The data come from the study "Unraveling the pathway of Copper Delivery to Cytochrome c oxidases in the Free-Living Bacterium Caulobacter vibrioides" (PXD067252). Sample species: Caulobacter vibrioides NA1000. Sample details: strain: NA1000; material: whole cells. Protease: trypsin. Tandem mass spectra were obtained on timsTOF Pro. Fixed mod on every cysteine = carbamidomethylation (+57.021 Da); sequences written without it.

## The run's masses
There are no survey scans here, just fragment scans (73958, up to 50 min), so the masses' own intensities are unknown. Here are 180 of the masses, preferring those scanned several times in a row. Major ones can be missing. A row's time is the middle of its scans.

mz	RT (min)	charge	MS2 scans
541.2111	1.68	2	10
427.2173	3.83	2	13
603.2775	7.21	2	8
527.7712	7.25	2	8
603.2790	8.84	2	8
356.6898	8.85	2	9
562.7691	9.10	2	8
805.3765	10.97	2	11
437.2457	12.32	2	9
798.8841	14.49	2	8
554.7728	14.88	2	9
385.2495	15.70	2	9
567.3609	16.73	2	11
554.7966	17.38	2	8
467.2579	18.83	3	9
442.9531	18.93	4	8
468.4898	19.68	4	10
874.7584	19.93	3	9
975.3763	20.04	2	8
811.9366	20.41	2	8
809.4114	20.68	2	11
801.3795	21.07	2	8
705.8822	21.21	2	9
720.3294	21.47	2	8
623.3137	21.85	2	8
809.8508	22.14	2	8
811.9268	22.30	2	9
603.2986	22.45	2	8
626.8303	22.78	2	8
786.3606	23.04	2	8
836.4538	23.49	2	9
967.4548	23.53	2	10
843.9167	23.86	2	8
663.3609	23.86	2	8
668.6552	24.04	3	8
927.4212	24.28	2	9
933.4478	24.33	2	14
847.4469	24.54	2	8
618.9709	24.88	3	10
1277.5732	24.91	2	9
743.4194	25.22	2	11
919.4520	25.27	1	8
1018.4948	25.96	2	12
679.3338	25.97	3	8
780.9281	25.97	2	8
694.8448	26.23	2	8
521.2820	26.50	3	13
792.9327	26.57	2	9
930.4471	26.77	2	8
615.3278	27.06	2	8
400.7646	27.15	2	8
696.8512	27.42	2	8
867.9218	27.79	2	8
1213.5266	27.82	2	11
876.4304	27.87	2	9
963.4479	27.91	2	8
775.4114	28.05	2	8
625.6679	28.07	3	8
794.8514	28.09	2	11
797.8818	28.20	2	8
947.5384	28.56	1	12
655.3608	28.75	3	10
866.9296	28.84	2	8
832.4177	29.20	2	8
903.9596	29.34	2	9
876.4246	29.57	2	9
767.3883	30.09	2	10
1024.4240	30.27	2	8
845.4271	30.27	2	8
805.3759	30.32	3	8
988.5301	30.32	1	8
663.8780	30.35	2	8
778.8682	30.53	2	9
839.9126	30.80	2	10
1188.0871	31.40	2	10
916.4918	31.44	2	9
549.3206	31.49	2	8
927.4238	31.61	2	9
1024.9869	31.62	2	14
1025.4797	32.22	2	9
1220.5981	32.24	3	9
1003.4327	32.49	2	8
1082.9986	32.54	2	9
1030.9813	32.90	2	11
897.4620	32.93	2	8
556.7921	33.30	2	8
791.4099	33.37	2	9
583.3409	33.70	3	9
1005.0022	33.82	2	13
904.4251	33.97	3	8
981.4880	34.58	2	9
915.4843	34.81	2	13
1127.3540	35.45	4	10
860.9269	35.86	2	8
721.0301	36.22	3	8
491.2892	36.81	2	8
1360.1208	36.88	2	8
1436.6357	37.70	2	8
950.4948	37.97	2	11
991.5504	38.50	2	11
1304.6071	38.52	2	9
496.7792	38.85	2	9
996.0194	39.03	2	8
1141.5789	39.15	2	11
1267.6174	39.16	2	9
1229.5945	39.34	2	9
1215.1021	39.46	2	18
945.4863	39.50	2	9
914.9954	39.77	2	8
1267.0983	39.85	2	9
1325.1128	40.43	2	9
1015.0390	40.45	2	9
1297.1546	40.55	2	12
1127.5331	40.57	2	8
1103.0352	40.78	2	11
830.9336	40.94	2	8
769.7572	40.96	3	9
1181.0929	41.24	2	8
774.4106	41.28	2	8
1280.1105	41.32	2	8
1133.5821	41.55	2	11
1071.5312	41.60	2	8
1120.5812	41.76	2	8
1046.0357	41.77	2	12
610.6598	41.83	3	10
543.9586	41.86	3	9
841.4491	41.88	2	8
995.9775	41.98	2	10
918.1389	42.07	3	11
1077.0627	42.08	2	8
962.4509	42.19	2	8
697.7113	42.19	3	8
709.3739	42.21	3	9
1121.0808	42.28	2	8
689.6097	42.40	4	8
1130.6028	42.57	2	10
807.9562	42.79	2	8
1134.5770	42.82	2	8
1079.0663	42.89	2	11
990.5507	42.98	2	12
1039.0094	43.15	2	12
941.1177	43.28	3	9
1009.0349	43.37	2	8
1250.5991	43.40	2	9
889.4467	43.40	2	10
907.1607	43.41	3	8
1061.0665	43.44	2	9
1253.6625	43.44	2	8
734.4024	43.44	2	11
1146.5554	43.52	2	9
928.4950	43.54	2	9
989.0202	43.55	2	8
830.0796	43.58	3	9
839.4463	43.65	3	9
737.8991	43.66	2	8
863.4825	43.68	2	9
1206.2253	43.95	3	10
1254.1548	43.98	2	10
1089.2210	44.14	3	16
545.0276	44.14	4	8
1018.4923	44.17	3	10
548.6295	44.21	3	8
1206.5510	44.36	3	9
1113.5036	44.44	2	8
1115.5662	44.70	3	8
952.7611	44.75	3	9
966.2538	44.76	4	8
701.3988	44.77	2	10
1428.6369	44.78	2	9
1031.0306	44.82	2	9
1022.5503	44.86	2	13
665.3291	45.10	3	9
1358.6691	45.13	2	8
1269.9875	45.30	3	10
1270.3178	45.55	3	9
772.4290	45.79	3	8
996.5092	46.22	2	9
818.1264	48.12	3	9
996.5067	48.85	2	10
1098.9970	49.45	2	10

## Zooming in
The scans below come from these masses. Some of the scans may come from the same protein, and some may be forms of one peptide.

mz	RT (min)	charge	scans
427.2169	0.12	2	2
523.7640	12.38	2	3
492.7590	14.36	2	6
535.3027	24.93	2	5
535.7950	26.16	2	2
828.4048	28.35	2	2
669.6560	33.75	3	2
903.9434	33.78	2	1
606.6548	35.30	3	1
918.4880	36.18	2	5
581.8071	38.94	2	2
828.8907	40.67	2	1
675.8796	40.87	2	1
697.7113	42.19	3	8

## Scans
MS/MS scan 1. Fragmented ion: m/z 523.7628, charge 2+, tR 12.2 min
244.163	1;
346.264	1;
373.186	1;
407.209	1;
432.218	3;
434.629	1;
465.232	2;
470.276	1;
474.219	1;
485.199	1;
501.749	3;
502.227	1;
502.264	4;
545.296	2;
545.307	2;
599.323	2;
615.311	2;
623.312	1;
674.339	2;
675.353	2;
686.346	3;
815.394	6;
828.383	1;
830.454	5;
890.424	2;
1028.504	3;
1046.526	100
Likeliest peptide: SEREAAVER (90%)
Source protein: Uncharacterized protein (CA606_18105, A0A290MYL7)
Explained peaks:
244.163	1 (unknown);
346.264	1 (unknown);
373.186	1 (b3);
407.209	1 (y7-NH3²⁺);
432.218	3 (unknown);
434.629	1 (unknown);
465.232	2 (unknown);
470.276	1 (unknown);
474.219	1 (unknown);
485.199	1 (b4-NH3);
501.749	3 (unknown);
502.227	1 (b4);
502.264	4 (unknown);
545.296	2 (unknown);
545.307	2 (y5);
599.323	2 (unknown);
615.311	2 (unknown);
623.312	1 (unknown);
674.339	2 (y6);
675.353	2 (unknown);
686.346	3 (unknown);
815.394	6 (unknown);
828.383	1 (unknown);
830.454	5 (y7);
890.424	2 (unknown);
1028.504	3 (unknown);
1046.526	100 (precursor)

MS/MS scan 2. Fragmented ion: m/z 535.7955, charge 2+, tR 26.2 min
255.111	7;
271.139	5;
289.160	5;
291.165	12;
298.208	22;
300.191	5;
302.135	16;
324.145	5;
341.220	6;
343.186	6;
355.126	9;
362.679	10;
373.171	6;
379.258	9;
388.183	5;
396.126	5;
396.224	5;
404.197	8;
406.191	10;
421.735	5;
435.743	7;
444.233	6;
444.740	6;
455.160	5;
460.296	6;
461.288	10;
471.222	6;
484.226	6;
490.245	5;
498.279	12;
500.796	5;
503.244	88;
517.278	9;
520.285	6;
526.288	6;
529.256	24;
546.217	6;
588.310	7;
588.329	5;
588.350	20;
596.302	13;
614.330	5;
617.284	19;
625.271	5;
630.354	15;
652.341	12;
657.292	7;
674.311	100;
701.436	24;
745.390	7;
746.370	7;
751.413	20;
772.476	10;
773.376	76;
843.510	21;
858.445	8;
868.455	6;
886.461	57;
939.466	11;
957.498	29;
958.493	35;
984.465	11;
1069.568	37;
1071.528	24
Likeliest peptide: IALVGNPN(deam)SGK (98%)
Source protein: Ferrous iron transport protein B (CCNA_00749, A0A0H3C5G5)
Explained peaks:
255.111	7 (unknown);
271.139	5 (internal VGN);
289.160	5 (unknown);
291.165	12 (y3);
298.208	22 (b3);
300.191	5 (unknown);
302.135	16 (unknown);
324.145	5 (unknown);
341.220	6 (unknown);
343.186	6 (unknown);
355.126	9 (unknown);
362.679	10 (unknown);
373.171	6 (unknown);
379.258	9 (unknown);
388.183	5 (y4-H2O);
396.126	5 (unknown);
396.224	5 (unknown);
404.197	8 (unknown);
406.191	10 (y4);
421.735	5 (unknown);
435.743	7 (unknown);
444.233	6 (unknown);
444.740	6 (unknown);
455.160	5 (unknown);
460.296	6 (unknown);
461.288	10 (unknown);
471.222	6 (unknown);
484.226	6 (unknown);
490.245	5 (unknown);
498.279	12 (unknown);
500.796	5 (unknown);
503.244	88 (y5);
517.278	9 (unknown);
520.285	6 (unknown);
526.288	6 (unknown);
529.256	24 (unknown);
546.217	6 (unknown);
588.310	7 (unknown);
588.329	5 (unknown);
588.350	20 (unknown);
596.302	13 (unknown);
614.330	5 (unknown);
617.284	19 (y6);
625.271	5 (unknown);
630.354	15 (unknown);
652.341	12 (unknown);
657.292	7 (y7-NH3);
674.311	100 (y7);
701.436	24 (unknown);
745.390	7 (unknown);
746.370	7 (unknown);
751.413	20 (unknown);
772.476	10 (unknown);
773.376	76 (y8);
843.510	21 (unknown);
858.445	8 (unknown);
868.455	6 (y9-H2O);
886.461	57 (y9);
939.466	11 (unknown);
957.498	29 (y10);
958.493	35 (unknown);
984.465	11 (unknown);
1069.568	37 (unknown);
1071.528	24 (unknown)

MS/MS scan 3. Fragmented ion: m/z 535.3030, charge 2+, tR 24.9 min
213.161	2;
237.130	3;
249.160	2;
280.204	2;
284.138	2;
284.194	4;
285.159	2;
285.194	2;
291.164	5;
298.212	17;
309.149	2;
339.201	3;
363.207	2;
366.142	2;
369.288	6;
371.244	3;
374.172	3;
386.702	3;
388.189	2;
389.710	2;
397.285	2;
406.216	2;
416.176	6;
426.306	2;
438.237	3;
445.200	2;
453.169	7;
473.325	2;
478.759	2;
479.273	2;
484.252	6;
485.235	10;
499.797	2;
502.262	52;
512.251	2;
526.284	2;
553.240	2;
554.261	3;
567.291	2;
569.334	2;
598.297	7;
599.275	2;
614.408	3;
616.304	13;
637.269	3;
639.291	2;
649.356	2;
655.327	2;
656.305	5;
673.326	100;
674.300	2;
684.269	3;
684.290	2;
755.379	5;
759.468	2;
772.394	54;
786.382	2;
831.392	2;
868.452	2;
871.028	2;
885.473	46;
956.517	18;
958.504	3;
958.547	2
Relative to scan 2, the neutral mass is about 0.98 Da lighter. Recurring here: that scan's b3 and y3. Shifted by that mass: that scan's y5 to 502.262, y6 to 616.304, y7 to 673.326, y8 to 772.394, y9 to 885.473.
Likeliest peptide: IALVGNPNSGK (99%)
Source protein: Ferrous iron transport protein B (CCNA_00749, A0A0H3C5G5)
Explained peaks:
213.161	2 (internal LV);
237.130	3 (unknown);
249.160	2 (unknown);
280.204	2 (b3-H2O);
284.138	2 (unknown);
284.194	4 (internal ALV);
285.159	2 (unknown);
285.194	2 (unknown);
291.164	5 (y3);
298.212	17 (b3);
309.149	2 (unknown);
339.201	3 (unknown);
363.207	2 (unknown);
366.142	2 (unknown);
369.288	6 (a4);
371.244	3 (unknown);
374.172	3 (unknown);
386.702	3 (y8²⁺);
388.189	2 (y4-NH3);
389.710	2 (unknown);
397.285	2 (b4);
406.216	2 (unknown);
416.176	6 (unknown);
426.306	2 (unknown);
438.237	3 (unknown);
445.200	2 (unknown);
453.169	7 (unknown);
473.325	2 (unknown);
478.759	2 (y10²⁺);
479.273	2 (unknown);
484.252	6 (y5-H2O);
485.235	10 (y5-NH3);
499.797	2 (unknown);
502.262	52 (y5);
512.251	2 (unknown);
526.284	2 (unknown);
553.240	2 (unknown);
554.261	3 (unknown);
567.291	2 (unknown);
569.334	2 (unknown);
598.297	7 (y6-H2O);
599.275	2 (y6-NH3);
614.408	3 (unknown);
616.304	13 (y6);
637.269	3 (unknown);
639.291	2 (unknown);
649.356	2 (unknown);
655.327	2 (unknown);
656.305	5 (y7-NH3);
673.326	100 (y7);
674.300	2 (unknown);
684.269	3 (unknown);
684.290	2 (unknown);
755.379	5 (y8-NH3);
759.468	2 (unknown);
772.394	54 (y8);
786.382	2 (unknown);
831.392	2 (unknown);
868.452	2 (y9-NH3);
871.028	2 (unknown);
885.473	46 (y9);
956.517	18 (y10);
958.504	3 (unknown);
958.547	2 (unknown)

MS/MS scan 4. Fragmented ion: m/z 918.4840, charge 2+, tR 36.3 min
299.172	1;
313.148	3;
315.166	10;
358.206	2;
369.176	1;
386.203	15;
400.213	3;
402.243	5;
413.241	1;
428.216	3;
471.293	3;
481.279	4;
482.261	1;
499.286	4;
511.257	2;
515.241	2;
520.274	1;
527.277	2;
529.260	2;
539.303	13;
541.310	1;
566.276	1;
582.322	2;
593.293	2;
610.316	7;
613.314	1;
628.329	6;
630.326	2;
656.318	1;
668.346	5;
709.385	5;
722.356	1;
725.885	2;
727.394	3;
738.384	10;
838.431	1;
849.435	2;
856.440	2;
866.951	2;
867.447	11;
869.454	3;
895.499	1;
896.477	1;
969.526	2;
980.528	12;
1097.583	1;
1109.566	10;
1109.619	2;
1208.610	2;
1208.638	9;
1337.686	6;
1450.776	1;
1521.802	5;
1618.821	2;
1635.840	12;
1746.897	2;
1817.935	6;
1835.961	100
Likeliest peptide: TVNALEVELQAQ(deam)HNLR (98%)
Explained peaks:
299.172	1 (internal NAL);
313.148	3 (unknown);
315.166	10 (b3);
358.206	2 (a4);
369.176	1 (b4-NH3);
386.203	15 (b4);
400.213	3 (unknown);
402.243	5 (y3);
413.241	1 (internal ALEV);
428.216	3 (internal NALE);
471.293	3 (a5);
481.279	4 (b5-H2O);
482.261	1 (b5-NH3);
499.286	4 (b5);
511.257	2 (unknown);
515.241	2 (unknown);
520.274	1 (unknown);
527.277	2 (unknown);
529.260	2 (unknown);
539.303	13 (y4);
541.310	1 (unknown);
566.276	1 (unknown);
582.322	2 (unknown);
593.293	2 (unknown);
610.316	7 (b6-H2O);
613.314	1 (unknown);
628.329	6 (b6);
630.326	2 (unknown);
656.318	1 (unknown);
668.346	5 (y5);
709.385	5 (b7-H2O);
722.356	1 (y6-NH3);
725.885	2 (y12²⁺);
727.394	3 (b7);
738.384	10 (unknown);
838.431	1 (b8-H2O);
849.435	2 (unknown);
856.440	2 (b8);
866.951	2 (unknown);
867.447	11 (y7);
869.454	3 (unknown);
895.499	1 (unknown);
896.477	1 (unknown);
969.526	2 (b9);
980.528	12 (y8);
1097.583	1 (b10);
1109.566	10 (y9);
1109.619	2 (unknown);
1208.610	2 (unknown);
1208.638	9 (y10);
1337.686	6 (y11);
1450.776	1 (y12);
1521.802	5 (y13);
1618.821	2 (y14-NH3);
1635.840	12 (y14);
1746.897	2 (unknown);
1817.935	6 (unknown);
1835.961	100 (precursor)

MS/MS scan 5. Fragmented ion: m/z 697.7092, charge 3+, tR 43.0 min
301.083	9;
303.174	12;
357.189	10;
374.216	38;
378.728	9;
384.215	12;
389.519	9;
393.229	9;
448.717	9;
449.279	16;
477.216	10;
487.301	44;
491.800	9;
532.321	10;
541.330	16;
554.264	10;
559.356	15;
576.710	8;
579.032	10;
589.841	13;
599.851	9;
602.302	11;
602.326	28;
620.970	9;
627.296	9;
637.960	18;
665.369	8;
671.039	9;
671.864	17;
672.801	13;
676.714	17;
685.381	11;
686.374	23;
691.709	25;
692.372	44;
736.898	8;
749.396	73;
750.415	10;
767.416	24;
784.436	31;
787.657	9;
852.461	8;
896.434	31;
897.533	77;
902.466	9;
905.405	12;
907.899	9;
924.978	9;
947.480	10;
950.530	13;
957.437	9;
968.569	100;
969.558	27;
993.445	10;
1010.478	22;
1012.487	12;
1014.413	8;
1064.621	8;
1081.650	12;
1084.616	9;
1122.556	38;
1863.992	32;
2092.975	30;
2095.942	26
Likeliest peptide: QVGRPFVLALNM(ox)FDIAQR (99%)
Source protein: Ferrous iron transport protein B (CCNA_00749, A0A0H3C5G5)
Explained peaks:
301.083	9 (unknown);
303.174	12 (y2);
357.189	10 (y3-NH3);
374.216	38 (y3);
378.728	9 (unknown);
384.215	12 (b7-NH3²⁺);
389.519	9 (unknown);
393.229	9 (unknown);
448.717	9 (y7²⁺);
449.279	16 (unknown);
477.216	10 (unknown);
487.301	44 (y4);
491.800	9 (unknown);
532.321	10 (b10-H2O²⁺);
541.330	16 (b10²⁺);
554.264	10 (unknown);
559.356	15 (unknown);
576.710	8 (unknown);
579.032	10 (unknown);
589.841	13 (b11-NH3²⁺);
599.851	9 (unknown);
602.302	11 (unknown);
602.326	28 (y5);
620.970	9 (unknown);
627.296	9 (unknown);
637.960	18 (unknown);
665.369	8 (unknown);
671.039	9 (unknown);
671.864	17 (b12²⁺);
672.801	13 (unknown);
676.714	17 (unknown);
685.381	11 (b6);
686.374	23 (unknown);
691.709	25 (precursor-H2O³⁺);
692.372	44 (unknown);
736.898	8 (b13-NH3²⁺);
749.396	73 (y6);
750.415	10 (unknown);
767.416	24 (b7-NH3);
784.436	31 (b7);
787.657	9 (unknown);
852.461	8 (unknown);
896.434	31 (y7);
897.533	77 (b8);
902.466	9 (unknown);
905.405	12 (unknown);
907.899	9 (unknown);
924.978	9 (unknown);
947.480	10 (unknown);
950.530	13 (unknown);
957.437	9 (unknown);
968.569	100 (b9);
969.558	27 (unknown);
993.445	10 (y8-NH3);
1010.478	22 (y8);
1012.487	12 (unknown);
1014.413	8 (unknown);
1064.621	8 (b10-NH3);
1081.650	12 (b10);
1084.616	9 (unknown);
1122.556	38 (unknown);
1863.992	32 (y16);
2092.975	30 (unknown);
2095.942	26 (unknown)

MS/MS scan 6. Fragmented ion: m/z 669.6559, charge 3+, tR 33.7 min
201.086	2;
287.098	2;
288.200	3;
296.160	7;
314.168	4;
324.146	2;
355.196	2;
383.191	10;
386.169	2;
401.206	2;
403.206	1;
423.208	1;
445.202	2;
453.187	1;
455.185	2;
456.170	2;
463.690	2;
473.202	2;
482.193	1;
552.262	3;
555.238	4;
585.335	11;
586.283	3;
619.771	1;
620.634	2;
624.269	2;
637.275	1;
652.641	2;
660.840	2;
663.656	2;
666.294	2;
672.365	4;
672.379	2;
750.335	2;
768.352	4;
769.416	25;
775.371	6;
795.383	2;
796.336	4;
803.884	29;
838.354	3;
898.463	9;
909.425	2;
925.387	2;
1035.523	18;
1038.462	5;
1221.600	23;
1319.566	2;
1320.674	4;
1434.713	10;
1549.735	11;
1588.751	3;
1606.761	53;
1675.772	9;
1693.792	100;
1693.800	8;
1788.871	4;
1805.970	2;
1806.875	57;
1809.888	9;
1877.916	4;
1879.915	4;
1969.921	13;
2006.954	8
Likeliest peptide: EALSGDNVWHEPSPAEIR (99%)
Source protein: Ferrous iron transport protein B (CCNA_00749, A0A0H3C5G5)
Explained peaks:
201.086	2 (b2);
287.098	2 (internal GDN);
288.200	3 (y2);
296.160	7 (b3-H2O);
314.168	4 (b3);
324.146	2 (internal WH);
355.196	2 (unknown);
383.191	10 (b4-H2O);
386.169	2 (internal GDNV);
401.206	2 (b4);
403.206	1 (unknown);
423.208	1 (unknown);
445.202	2 (unknown);
453.187	1 (internal WHE);
455.185	2 (unknown);
456.170	2 (unknown);
463.690	2 (unknown);
473.202	2 (unknown);
482.193	1 (unknown);
552.262	3 (unknown);
555.238	4 (b6-H2O);
585.335	11 (y5);
586.283	3 (unknown);
619.771	1 (b11²⁺);
620.634	2 (unknown);
624.269	2 (unknown);
637.275	1 (unknown);
652.641	2 (unknown);
660.840	2 (y11²⁺);
663.656	2 (precursor-H2O³⁺);
666.294	2 (unknown);
672.365	4 (y6);
672.379	2 (unknown);
750.335	2 (unknown);
768.352	4 (b8-H2O);
769.416	25 (y7);
775.371	6 (y13²⁺);
795.383	2 (unknown);
796.336	4 (unknown);
803.884	29 (y14²⁺);
838.354	3 (unknown);
898.463	9 (y8);
909.425	2 (unknown);
925.387	2 (unknown);
1035.523	18 (y9);
1038.462	5 (unknown);
1221.600	23 (y10);
1319.566	2 (unknown);
1320.674	4 (y11);
1434.713	10 (y12);
1549.735	11 (y13);
1588.751	3 (y14-H2O);
1606.761	53 (y14);
1675.772	9 (y15-H2O);
1693.792	100 (y15);
1693.800	8 (unknown);
1788.871	4 (y16-H2O);
1805.970	2 (unknown);
1806.875	57 (y16);
1809.888	9 (unknown);
1877.916	4 (y17);
1879.915	4 (unknown);
1969.921	13 (unknown);
2006.954	8 (precursor)

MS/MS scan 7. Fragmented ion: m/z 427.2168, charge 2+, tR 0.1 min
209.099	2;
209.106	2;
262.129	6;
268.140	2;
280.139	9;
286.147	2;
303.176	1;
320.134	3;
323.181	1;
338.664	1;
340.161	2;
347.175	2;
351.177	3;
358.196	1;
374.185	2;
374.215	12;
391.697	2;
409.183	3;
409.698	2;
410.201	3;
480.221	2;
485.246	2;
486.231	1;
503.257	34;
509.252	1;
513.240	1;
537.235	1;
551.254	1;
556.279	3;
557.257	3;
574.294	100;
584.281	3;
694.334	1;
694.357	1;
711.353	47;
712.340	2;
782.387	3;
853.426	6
Likeliest peptide: AAHAEAQR (99%)
Source protein: Ferrous iron transport protein B (CCNA_00749, A0A0H3C5G5)
Explained peaks:
209.099	2 (unknown);
209.106	2 (unknown);
262.129	6 (b3-H2O);
268.140	2 (unknown);
280.139	9 (b3);
286.147	2 (y2-NH3);
303.176	1 (y2);
320.134	3 (unknown);
323.181	1 (a4);
338.664	1 (unknown);
340.161	2 (b7²⁺);
347.175	2 (y6-H2O²⁺);
351.177	3 (b4);
358.196	1 (unknown);
374.185	2 (unknown);
374.215	12 (y3);
391.697	2 (y7²⁺);
409.183	3 (internal AHAE);
409.698	2 (unknown);
410.201	3 (unknown);
480.221	2 (b5);
485.246	2 (y4-H2O);
486.231	1 (y4-NH3);
503.257	34 (y4);
509.252	1 (unknown);
513.240	1 (unknown);
537.235	1 (unknown);
551.254	1 (b6);
556.279	3 (y5-H2O);
557.257	3 (unknown);
574.294	100 (y5);
584.281	3 (unknown);
694.334	1 (y6-NH3);
694.357	1 (unknown);
711.353	47 (y6);
712.340	2 (unknown);
782.387	3 (y7);
853.426	6 (precursor)

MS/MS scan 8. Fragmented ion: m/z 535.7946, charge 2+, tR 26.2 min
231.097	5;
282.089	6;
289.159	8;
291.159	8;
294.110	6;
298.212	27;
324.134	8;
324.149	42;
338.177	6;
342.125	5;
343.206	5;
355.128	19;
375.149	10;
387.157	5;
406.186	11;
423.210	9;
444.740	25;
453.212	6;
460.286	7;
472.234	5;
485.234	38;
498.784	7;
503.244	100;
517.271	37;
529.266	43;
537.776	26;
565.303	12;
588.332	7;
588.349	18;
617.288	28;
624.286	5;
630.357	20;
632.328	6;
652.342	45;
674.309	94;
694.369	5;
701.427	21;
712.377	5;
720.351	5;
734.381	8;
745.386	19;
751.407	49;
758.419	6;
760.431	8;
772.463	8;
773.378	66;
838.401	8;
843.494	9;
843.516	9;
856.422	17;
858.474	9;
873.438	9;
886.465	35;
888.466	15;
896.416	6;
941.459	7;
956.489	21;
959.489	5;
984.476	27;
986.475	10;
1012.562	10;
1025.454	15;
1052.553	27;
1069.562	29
Same precursor as scan 2 and at about the same time. Shared peaks include scan 2's b3, y5, y6, y7, y8 and y9.
Likeliest peptide: IALVGNPN(deam)SGK (95%)
Source protein: Ferrous iron transport protein B (CCNA_00749, A0A0H3C5G5)
Explained peaks:
231.097	5 (unknown);
282.089	6 (unknown);
289.159	8 (unknown);
291.159	8 (unknown);
294.110	6 (unknown);
298.212	27 (b3);
324.134	8 (unknown);
324.149	42 (unknown);
338.177	6 (unknown);
342.125	5 (unknown);
343.206	5 (unknown);
355.128	19 (unknown);
375.149	10 (unknown);
387.157	5 (unknown);
406.186	11 (unknown);
423.210	9 (unknown);
444.740	25 (unknown);
453.212	6 (unknown);
460.286	7 (unknown);
472.234	5 (unknown);
485.234	38 (y5-H2O);
498.784	7 (unknown);
503.244	100 (y5);
517.271	37 (unknown);
529.266	43 (unknown);
537.776	26 (unknown);
565.303	12 (unknown);
588.332	7 (unknown);
588.349	18 (unknown);
617.288	28 (y6);
624.286	5 (unknown);
630.357	20 (unknown);
632.328	6 (unknown);
652.342	45 (unknown);
674.309	94 (y7);
694.369	5 (unknown);
701.427	21 (unknown);
712.377	5 (unknown);
720.351	5 (unknown);
734.381	8 (unknown);
745.386	19 (unknown);
751.407	49 (unknown);
758.419	6 (unknown);
760.431	8 (unknown);
772.463	8 (unknown);
773.378	66 (y8);
838.401	8 (unknown);
843.494	9 (unknown);
843.516	9 (unknown);
856.422	17 (unknown);
858.474	9 (unknown);
873.438	9 (unknown);
886.465	35 (y9);
888.466	15 (unknown);
896.416	6 (unknown);
941.459	7 (unknown);
956.489	21 (unknown);
959.489	5 (unknown);
984.476	27 (unknown);
986.475	10 (unknown);
1012.562	10 (unknown);
1025.454	15 (unknown);
1052.553	27 (unknown);
1069.562	29 (unknown)

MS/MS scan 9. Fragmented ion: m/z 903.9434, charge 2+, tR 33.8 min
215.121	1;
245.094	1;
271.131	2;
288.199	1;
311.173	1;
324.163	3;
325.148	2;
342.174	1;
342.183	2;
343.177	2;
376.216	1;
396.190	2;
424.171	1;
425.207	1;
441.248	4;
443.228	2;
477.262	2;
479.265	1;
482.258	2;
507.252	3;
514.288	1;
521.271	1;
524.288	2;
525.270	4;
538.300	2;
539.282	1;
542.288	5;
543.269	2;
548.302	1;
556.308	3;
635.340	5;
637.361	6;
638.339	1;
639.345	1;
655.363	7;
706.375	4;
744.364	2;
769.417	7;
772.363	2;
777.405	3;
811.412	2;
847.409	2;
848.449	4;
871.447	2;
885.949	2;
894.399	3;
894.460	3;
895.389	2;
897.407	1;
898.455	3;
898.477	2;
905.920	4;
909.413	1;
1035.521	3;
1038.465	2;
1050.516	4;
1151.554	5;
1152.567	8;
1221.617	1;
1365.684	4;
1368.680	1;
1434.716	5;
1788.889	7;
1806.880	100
Compared with scan 6, the neutral mass is about 200.07 Da lighter. Recurring here: scan 6's y2, y7, y8, y9, y10 and y12.
Likeliest peptide: LSGDNVWHEPSPAEIR (85%)
Source protein: Ferrous iron transport protein B (CCNA_00749, A0A0H3C5G5)
Explained peaks:
215.121	1 (unknown);
245.094	1 (unknown);
271.131	2 (unknown);
288.199	1 (y2);
311.173	1 (unknown);
324.163	3 (unknown);
325.148	2 (unknown);
342.174	1 (unknown);
342.183	2 (unknown);
343.177	2 (unknown);
376.216	1 (unknown);
396.190	2 (unknown);
424.171	1 (unknown);
425.207	1 (unknown);
441.248	4 (unknown);
443.228	2 (unknown);
477.262	2 (unknown);
479.265	1 (unknown);
482.258	2 (unknown);
507.252	3 (unknown);
514.288	1 (unknown);
521.271	1 (unknown);
524.288	2 (unknown);
525.270	4 (unknown);
538.300	2 (unknown);
539.282	1 (unknown);
542.288	5 (unknown);
543.269	2 (unknown);
548.302	1 (unknown);
556.308	3 (unknown);
635.340	5 (unknown);
637.361	6 (unknown);
638.339	1 (unknown);
639.345	1 (unknown);
655.363	7 (unknown);
706.375	4 (unknown);
744.364	2 (a7);
769.417	7 (y7);
772.363	2 (b7);
777.405	3 (unknown);
811.412	2 (unknown);
847.409	2 (y15²⁺);
848.449	4 (unknown);
871.447	2 (unknown);
885.949	2 (unknown);
894.399	3 (unknown);
894.460	3 (unknown);
895.389	2 (unknown);
897.407	1 (unknown);
898.455	3 (y8);
898.477	2 (unknown);
905.920	4 (unknown);
909.413	1 (b8);
1035.521	3 (y9);
1038.465	2 (b9);
1050.516	4 (unknown);
1151.554	5 (unknown);
1152.567	8 (unknown);
1221.617	1 (y10);
1365.684	4 (unknown);
1368.680	1 (unknown);
1434.716	5 (y12);
1788.889	7 (unknown);
1806.880	100 (precursor)

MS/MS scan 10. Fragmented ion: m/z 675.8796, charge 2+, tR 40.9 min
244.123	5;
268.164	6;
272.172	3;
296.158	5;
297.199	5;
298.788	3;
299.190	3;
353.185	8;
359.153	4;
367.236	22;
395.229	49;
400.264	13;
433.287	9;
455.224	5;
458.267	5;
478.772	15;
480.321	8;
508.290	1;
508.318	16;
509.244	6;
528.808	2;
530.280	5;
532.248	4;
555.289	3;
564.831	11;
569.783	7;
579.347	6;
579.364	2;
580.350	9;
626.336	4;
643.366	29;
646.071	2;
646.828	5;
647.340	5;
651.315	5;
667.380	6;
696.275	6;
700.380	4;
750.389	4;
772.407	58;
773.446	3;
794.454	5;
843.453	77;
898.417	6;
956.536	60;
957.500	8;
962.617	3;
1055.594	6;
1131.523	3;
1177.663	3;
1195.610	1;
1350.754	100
Likeliest peptide: (pyro)-QIAVIAEGWKPR (99%)
Source protein: TetR family transcriptional regulator (CCNA_00770, A0A0H3C5I9)
Explained peaks:
244.123	5 (unknown);
268.164	6 (a3);
272.172	3 (y2);
296.158	5 (b3);
297.199	5 (unknown);
298.788	3 (unknown);
299.190	3 (unknown);
353.185	8 (unknown);
359.153	4 (unknown);
367.236	22 (a4);
395.229	49 (b4);
400.264	13 (y3);
433.287	9 (unknown);
455.224	5 (unknown);
458.267	5 (unknown);
478.772	15 (y8²⁺);
480.321	8 (a5);
508.290	1 (unknown);
508.318	16 (b5);
509.244	6 (unknown);
528.808	2 (unknown);
530.280	5 (unknown);
532.248	4 (unknown);
555.289	3 (unknown);
564.831	11 (unknown);
569.783	7 (unknown);
579.347	6 (b6);
579.364	2 (unknown);
580.350	9 (unknown);
626.336	4 (y5-NH3);
643.366	29 (y5);
646.071	2 (unknown);
646.828	5 (unknown);
647.340	5 (unknown);
651.315	5 (unknown);
667.380	6 (unknown);
696.275	6 (unknown);
700.380	4 (unknown);
750.389	4 (unknown);
772.407	58 (y6);
773.446	3 (unknown);
794.454	5 (unknown);
843.453	77 (y7);
898.417	6 (unknown);
956.536	60 (y8);
957.500	8 (unknown);
962.617	3 (unknown);
1055.594	6 (y9);
1131.523	3 (unknown);
1177.663	3 (unknown);
1195.610	1 (unknown);
1350.754	100 (precursor)

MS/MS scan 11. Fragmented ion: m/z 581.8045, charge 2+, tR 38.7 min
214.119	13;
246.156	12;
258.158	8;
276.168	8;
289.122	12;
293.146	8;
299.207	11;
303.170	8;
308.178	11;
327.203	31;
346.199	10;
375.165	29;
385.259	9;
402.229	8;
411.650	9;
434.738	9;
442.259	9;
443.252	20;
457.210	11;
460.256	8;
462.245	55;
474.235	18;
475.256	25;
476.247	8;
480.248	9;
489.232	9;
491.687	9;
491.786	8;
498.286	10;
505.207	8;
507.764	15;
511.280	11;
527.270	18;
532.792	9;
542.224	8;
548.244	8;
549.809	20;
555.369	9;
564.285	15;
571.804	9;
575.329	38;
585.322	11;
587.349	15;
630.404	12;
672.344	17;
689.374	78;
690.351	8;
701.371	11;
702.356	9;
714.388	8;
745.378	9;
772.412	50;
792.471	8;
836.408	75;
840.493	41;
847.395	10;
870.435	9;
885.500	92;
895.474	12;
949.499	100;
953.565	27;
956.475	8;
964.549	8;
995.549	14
Likeliest peptide: NVLM(ox)NLWTR (99%)
Source protein: Ferrous iron transport protein B (CCNA_00749, A0A0H3C5G5)
Explained peaks:
214.119	13 (b2);
246.156	12 (unknown);
258.158	8 (y2-H2O);
276.168	8 (y2);
289.122	12 (unknown);
293.146	8 (unknown);
299.207	11 (a3);
303.170	8 (unknown);
308.178	11 (unknown);
327.203	31 (b3);
346.199	10 (unknown);
375.165	29 (unknown);
385.259	9 (unknown);
402.229	8 (unknown);
411.650	9 (unknown);
434.738	9 (unknown);
442.259	9 (unknown);
443.252	20 (y7-CH4SO²⁺);
457.210	11 (b4-NH3);
460.256	8 (unknown);
462.245	55 (y3);
474.235	18 (b4);
475.256	25 (y7²⁺);
476.247	8 (unknown);
480.248	9 (unknown);
489.232	9 (unknown);
491.687	9 (unknown);
491.786	8 (unknown);
498.286	10 (unknown);
505.207	8 (unknown);
507.764	15 (unknown);
511.280	11 (unknown);
527.270	18 (unknown);
532.792	9 (unknown);
542.224	8 (unknown);
548.244	8 (unknown);
549.809	20 (precursor-CH4SO²⁺);
555.369	9 (unknown);
564.285	15 (unknown);
571.804	9 (unknown);
575.329	38 (y4);
585.322	11 (unknown);
587.349	15 (unknown);
630.404	12 (unknown);
672.344	17 (y5-NH3);
689.374	78 (y5);
690.351	8 (unknown);
701.371	11 (b6);
702.356	9 (unknown);
714.388	8 (unknown);
745.378	9 (unknown);
772.412	50 (y6-CH4SO);
792.471	8 (unknown);
836.408	75 (y6);
840.493	41 (unknown);
847.395	10 (unknown);
870.435	9 (b7-NH3);
885.500	92 (y7-CH4SO);
895.474	12 (unknown);
949.499	100 (y7);
953.565	27 (unknown);
956.475	8 (unknown);
964.549	8 (unknown);
995.549	14 (unknown)

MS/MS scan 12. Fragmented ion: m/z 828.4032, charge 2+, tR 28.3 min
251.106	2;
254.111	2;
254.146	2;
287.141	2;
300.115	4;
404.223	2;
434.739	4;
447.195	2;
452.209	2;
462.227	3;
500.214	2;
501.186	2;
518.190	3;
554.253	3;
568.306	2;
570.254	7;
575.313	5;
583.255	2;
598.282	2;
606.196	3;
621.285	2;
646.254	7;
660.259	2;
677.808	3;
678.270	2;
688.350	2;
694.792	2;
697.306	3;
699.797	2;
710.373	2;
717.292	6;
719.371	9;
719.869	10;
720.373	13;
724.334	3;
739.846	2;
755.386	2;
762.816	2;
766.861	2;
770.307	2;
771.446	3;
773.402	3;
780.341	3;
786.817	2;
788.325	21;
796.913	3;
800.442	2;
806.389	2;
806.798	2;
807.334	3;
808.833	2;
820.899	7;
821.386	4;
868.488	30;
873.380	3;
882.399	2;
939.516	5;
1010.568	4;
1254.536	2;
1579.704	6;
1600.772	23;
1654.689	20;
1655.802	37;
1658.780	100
Likeliest peptide: M(ox)APDSGAAAPPVIDTAR (99%)
Source protein: Ferrous iron transport protein B (CCNA_00749, A0A0H3C5G5)
Explained peaks:
251.106	2 (unknown);
254.111	2 (unknown);
254.146	2 (unknown);
287.141	2 (unknown);
300.115	4 (unknown);
404.223	2 (unknown);
434.739	4 (unknown);
447.195	2 (unknown);
452.209	2 (unknown);
462.227	3 (y4);
500.214	2 (unknown);
501.186	2 (unknown);
518.190	3 (b5);
554.253	3 (unknown);
568.306	2 (unknown);
570.254	7 (unknown);
575.313	5 (y5);
583.255	2 (unknown);
598.282	2 (unknown);
606.196	3 (unknown);
621.285	2 (unknown);
646.254	7 (b7);
660.259	2 (unknown);
677.808	3 (unknown);
678.270	2 (unknown);
688.350	2 (unknown);
694.792	2 (unknown);
697.306	3 (unknown);
699.797	2 (unknown);
710.373	2 (y15-H2O²⁺);
717.292	6 (b8);
719.371	9 (y15²⁺);
719.869	10 (y15²⁺ iso1);
720.373	13 (y15²⁺ iso2);
724.334	3 (unknown);
739.846	2 (unknown);
755.386	2 (unknown);
762.816	2 (unknown);
766.861	2 (unknown);
770.307	2 (b9-H2O);
771.446	3 (y7);
773.402	3 (unknown);
780.341	3 (unknown);
786.817	2 (unknown);
788.325	21 (b9);
796.913	3 (unknown);
800.442	2 (unknown);
806.389	2 (unknown);
806.798	2 (unknown);
807.334	3 (unknown);
808.833	2 (unknown);
820.899	7 (unknown);
821.386	4 (unknown);
868.488	30 (y8);
873.380	3 (unknown);
882.399	2 (unknown);
939.516	5 (y9);
1010.568	4 (y10);
1254.536	2 (unknown);
1579.704	6 (unknown);
1600.772	23 (unknown);
1654.689	20 (unknown);
1655.802	37 (precursor);
1658.780	100 (unknown)

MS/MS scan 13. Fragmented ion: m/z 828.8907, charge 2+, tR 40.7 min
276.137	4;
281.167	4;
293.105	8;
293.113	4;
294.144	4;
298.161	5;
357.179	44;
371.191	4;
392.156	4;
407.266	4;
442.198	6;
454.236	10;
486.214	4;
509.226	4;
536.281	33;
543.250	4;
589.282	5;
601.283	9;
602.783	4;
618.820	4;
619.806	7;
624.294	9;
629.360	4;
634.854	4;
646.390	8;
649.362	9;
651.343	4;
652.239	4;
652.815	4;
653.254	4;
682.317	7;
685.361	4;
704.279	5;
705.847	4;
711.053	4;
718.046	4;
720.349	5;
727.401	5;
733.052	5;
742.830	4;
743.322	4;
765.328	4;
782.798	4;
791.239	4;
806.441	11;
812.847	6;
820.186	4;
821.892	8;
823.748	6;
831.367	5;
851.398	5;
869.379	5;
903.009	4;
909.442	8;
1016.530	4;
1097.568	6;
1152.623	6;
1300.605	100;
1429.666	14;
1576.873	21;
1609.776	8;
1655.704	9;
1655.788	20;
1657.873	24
Likeliest peptide: GAVEPFM(ox)MELPTYR (85%)
Source protein: Ferrous iron transport protein B (CCNA_00749, A0A0H3C5G5)
Explained peaks:
276.137	4 (unknown);
281.167	4 (unknown);
293.105	8 (unknown);
293.113	4 (unknown);
294.144	4 (unknown);
298.161	5 (unknown);
357.179	44 (b4);
371.191	4 (unknown);
392.156	4 (unknown);
407.266	4 (unknown);
442.198	6 (unknown);
454.236	10 (b5);
486.214	4 (unknown);
509.226	4 (unknown);
536.281	33 (y4);
543.250	4 (unknown);
589.282	5 (unknown);
601.283	9 (unknown);
602.783	4 (unknown);
618.820	4 (unknown);
619.806	7 (unknown);
624.294	9 (unknown);
629.360	4 (unknown);
634.854	4 (unknown);
646.390	8 (unknown);
649.362	9 (y5);
651.343	4 (unknown);
652.239	4 (unknown);
652.815	4 (unknown);
653.254	4 (unknown);
682.317	7 (unknown);
685.361	4 (unknown);
704.279	5 (unknown);
705.847	4 (unknown);
711.053	4 (unknown);
718.046	4 (unknown);
720.349	5 (unknown);
727.401	5 (unknown);
733.052	5 (unknown);
742.830	4 (unknown);
743.322	4 (unknown);
765.328	4 (internal PFM(ox)MEL);
782.798	4 (unknown);
791.239	4 (unknown);
806.441	11 (unknown);
812.847	6 (unknown);
820.186	4 (unknown);
821.892	8 (unknown);
823.748	6 (unknown);
831.367	5 (unknown);
851.398	5 (unknown);
869.379	5 (unknown);
903.009	4 (unknown);
909.442	8 (y7);
1016.530	4 (unknown);
1097.568	6 (unknown);
1152.623	6 (unknown);
1300.605	100 (y10);
1429.666	14 (y11);
1576.873	21 (unknown);
1609.776	8 (unknown);
1655.704	9 (unknown);
1655.788	20 (unknown);
1657.873	24 (unknown)

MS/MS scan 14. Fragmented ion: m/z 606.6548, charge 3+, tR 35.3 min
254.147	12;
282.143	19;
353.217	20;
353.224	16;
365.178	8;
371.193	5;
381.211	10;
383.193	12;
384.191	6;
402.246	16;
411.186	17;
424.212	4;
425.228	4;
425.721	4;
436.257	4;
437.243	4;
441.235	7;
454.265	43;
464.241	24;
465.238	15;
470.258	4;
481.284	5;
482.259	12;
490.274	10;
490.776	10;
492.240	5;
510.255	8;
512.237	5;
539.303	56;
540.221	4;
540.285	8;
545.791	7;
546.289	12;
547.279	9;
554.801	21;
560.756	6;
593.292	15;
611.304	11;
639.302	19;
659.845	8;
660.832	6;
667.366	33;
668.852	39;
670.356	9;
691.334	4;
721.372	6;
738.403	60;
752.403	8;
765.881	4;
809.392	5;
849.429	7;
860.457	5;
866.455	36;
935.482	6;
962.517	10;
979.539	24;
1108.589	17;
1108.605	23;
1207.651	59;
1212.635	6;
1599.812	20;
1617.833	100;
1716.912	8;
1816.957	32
Likeliest peptide: no confident match

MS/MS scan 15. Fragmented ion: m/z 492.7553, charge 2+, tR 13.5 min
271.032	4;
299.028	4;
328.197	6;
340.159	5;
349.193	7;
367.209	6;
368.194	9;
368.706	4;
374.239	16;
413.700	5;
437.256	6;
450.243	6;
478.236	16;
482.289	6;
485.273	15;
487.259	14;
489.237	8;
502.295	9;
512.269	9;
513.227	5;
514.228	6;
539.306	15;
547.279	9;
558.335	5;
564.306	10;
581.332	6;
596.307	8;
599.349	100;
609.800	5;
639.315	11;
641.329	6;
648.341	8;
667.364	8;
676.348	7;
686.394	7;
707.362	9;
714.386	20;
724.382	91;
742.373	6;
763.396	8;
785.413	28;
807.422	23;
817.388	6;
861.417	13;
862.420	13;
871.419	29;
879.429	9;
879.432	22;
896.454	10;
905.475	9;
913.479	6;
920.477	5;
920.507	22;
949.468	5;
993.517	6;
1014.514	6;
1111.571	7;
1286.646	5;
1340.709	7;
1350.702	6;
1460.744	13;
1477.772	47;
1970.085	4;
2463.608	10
Likeliest peptide: IM(ox)GGAGLHGR (99%)
Source protein: Ferrous iron transport protein B (CCNA_00749, A0A0H3C5G5)
Explained peaks:
271.032	4 (unknown);
299.028	4 (unknown);
328.197	6 (unknown);
340.159	5 (unknown);
349.193	7 (unknown);
367.209	6 (unknown);
368.194	9 (unknown);
368.706	4 (unknown);
374.239	16 (unknown);
413.700	5 (unknown);
437.256	6 (unknown);
450.243	6 (unknown);
478.236	16 (unknown);
482.289	6 (y4);
485.273	15 (unknown);
487.259	14 (unknown);
489.237	8 (unknown);
502.295	9 (unknown);
512.269	9 (unknown);
513.227	5 (unknown);
514.228	6 (unknown);
539.306	15 (y5);
547.279	9 (unknown);
558.335	5 (unknown);
564.306	10 (unknown);
581.332	6 (unknown);
596.307	8 (unknown);
599.349	100 (unknown);
609.800	5 (unknown);
639.315	11 (unknown);
641.329	6 (unknown);
648.341	8 (unknown);
667.364	8 (y7);
676.348	7 (unknown);
686.394	7 (unknown);
707.362	9 (y8-NH3);
714.386	20 (unknown);
724.382	91 (y8);
742.373	6 (unknown);
763.396	8 (unknown);
785.413	28 (unknown);
807.422	23 (y9-CH4SO);
817.388	6 (unknown);
861.417	13 (unknown);
862.420	13 (unknown);
871.419	29 (y9);
879.429	9 (unknown);
879.432	22 (unknown);
896.454	10 (unknown);
905.475	9 (unknown);
913.479	6 (unknown);
920.477	5 (unknown);
920.507	22 (unknown);
949.468	5 (unknown);
993.517	6 (unknown);
1014.514	6 (unknown);
1111.571	7 (unknown);
1286.646	5 (unknown);
1340.709	7 (unknown);
1350.702	6 (unknown);
1460.744	13 (unknown);
1477.772	47 (unknown);
1970.085	4 (unknown);
2463.608	10 (unknown)
Likely co-fragmented peptide: HTKPTQADPQGGIK, charge 3, m/z 493.26; its peaks: b3 367.209, y4 374.239, y5 502.295, y6 599.349, y8 785.413, b8 879.432, y9 913.479, y11 1111.571

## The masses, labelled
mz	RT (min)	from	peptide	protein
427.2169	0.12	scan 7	AAHAEAQR	Ferrous iron transport protein B (A0A0H3C5G5)
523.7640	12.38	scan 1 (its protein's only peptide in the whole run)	SEREAAVER	Uncharacterized protein (A0A290MYL7) (rests on one peptide)
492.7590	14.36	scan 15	IM(ox)GGAGLHGR	Ferrous iron transport protein B (A0A0H3C5G5)
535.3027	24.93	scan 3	IALVGNPNSGK	Ferrous iron transport protein B (A0A0H3C5G5)
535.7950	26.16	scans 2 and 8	IALVGNPN(deam)SGK	Ferrous iron transport protein B (A0A0H3C5G5)
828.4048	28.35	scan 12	M(ox)APDSGAAAPPVIDTAR	Ferrous iron transport protein B (A0A0H3C5G5)
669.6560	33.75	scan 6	EALSGDNVWHEPSPAEIR	Ferrous iron transport protein B (A0A0H3C5G5)
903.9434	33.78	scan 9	LSGDNVWHEPSPAEIR	Ferrous iron transport protein B (A0A0H3C5G5)
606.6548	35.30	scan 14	no label	-
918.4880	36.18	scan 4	TVNALEVELQAQ(deam)HNLR	-
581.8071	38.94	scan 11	NVLM(ox)NLWTR	Ferrous iron transport protein B (A0A0H3C5G5)
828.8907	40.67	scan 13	GAVEPFM(ox)MELPTYR	Ferrous iron transport protein B (A0A0H3C5G5)
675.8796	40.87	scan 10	(pyro)-QIAVIAEGWKPR	TetR family transcriptional regulator (A0A0H3C5I9)
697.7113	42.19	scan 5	QVGRPFVLALNM(ox)FDIAQR	Ferrous iron transport protein B (A0A0H3C5G5)

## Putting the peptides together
- Scans 2, 3, 5, 6, 7, 8, 9, 11, 12, 13 and 15: 9 peptides of Ferrous iron transport protein B (CCNA_00749, A0A0H3C5G5). These scans cover residues 1-28, 124-141, 184-209, 332-341, 437-450 and 456-464 of its 631 residues.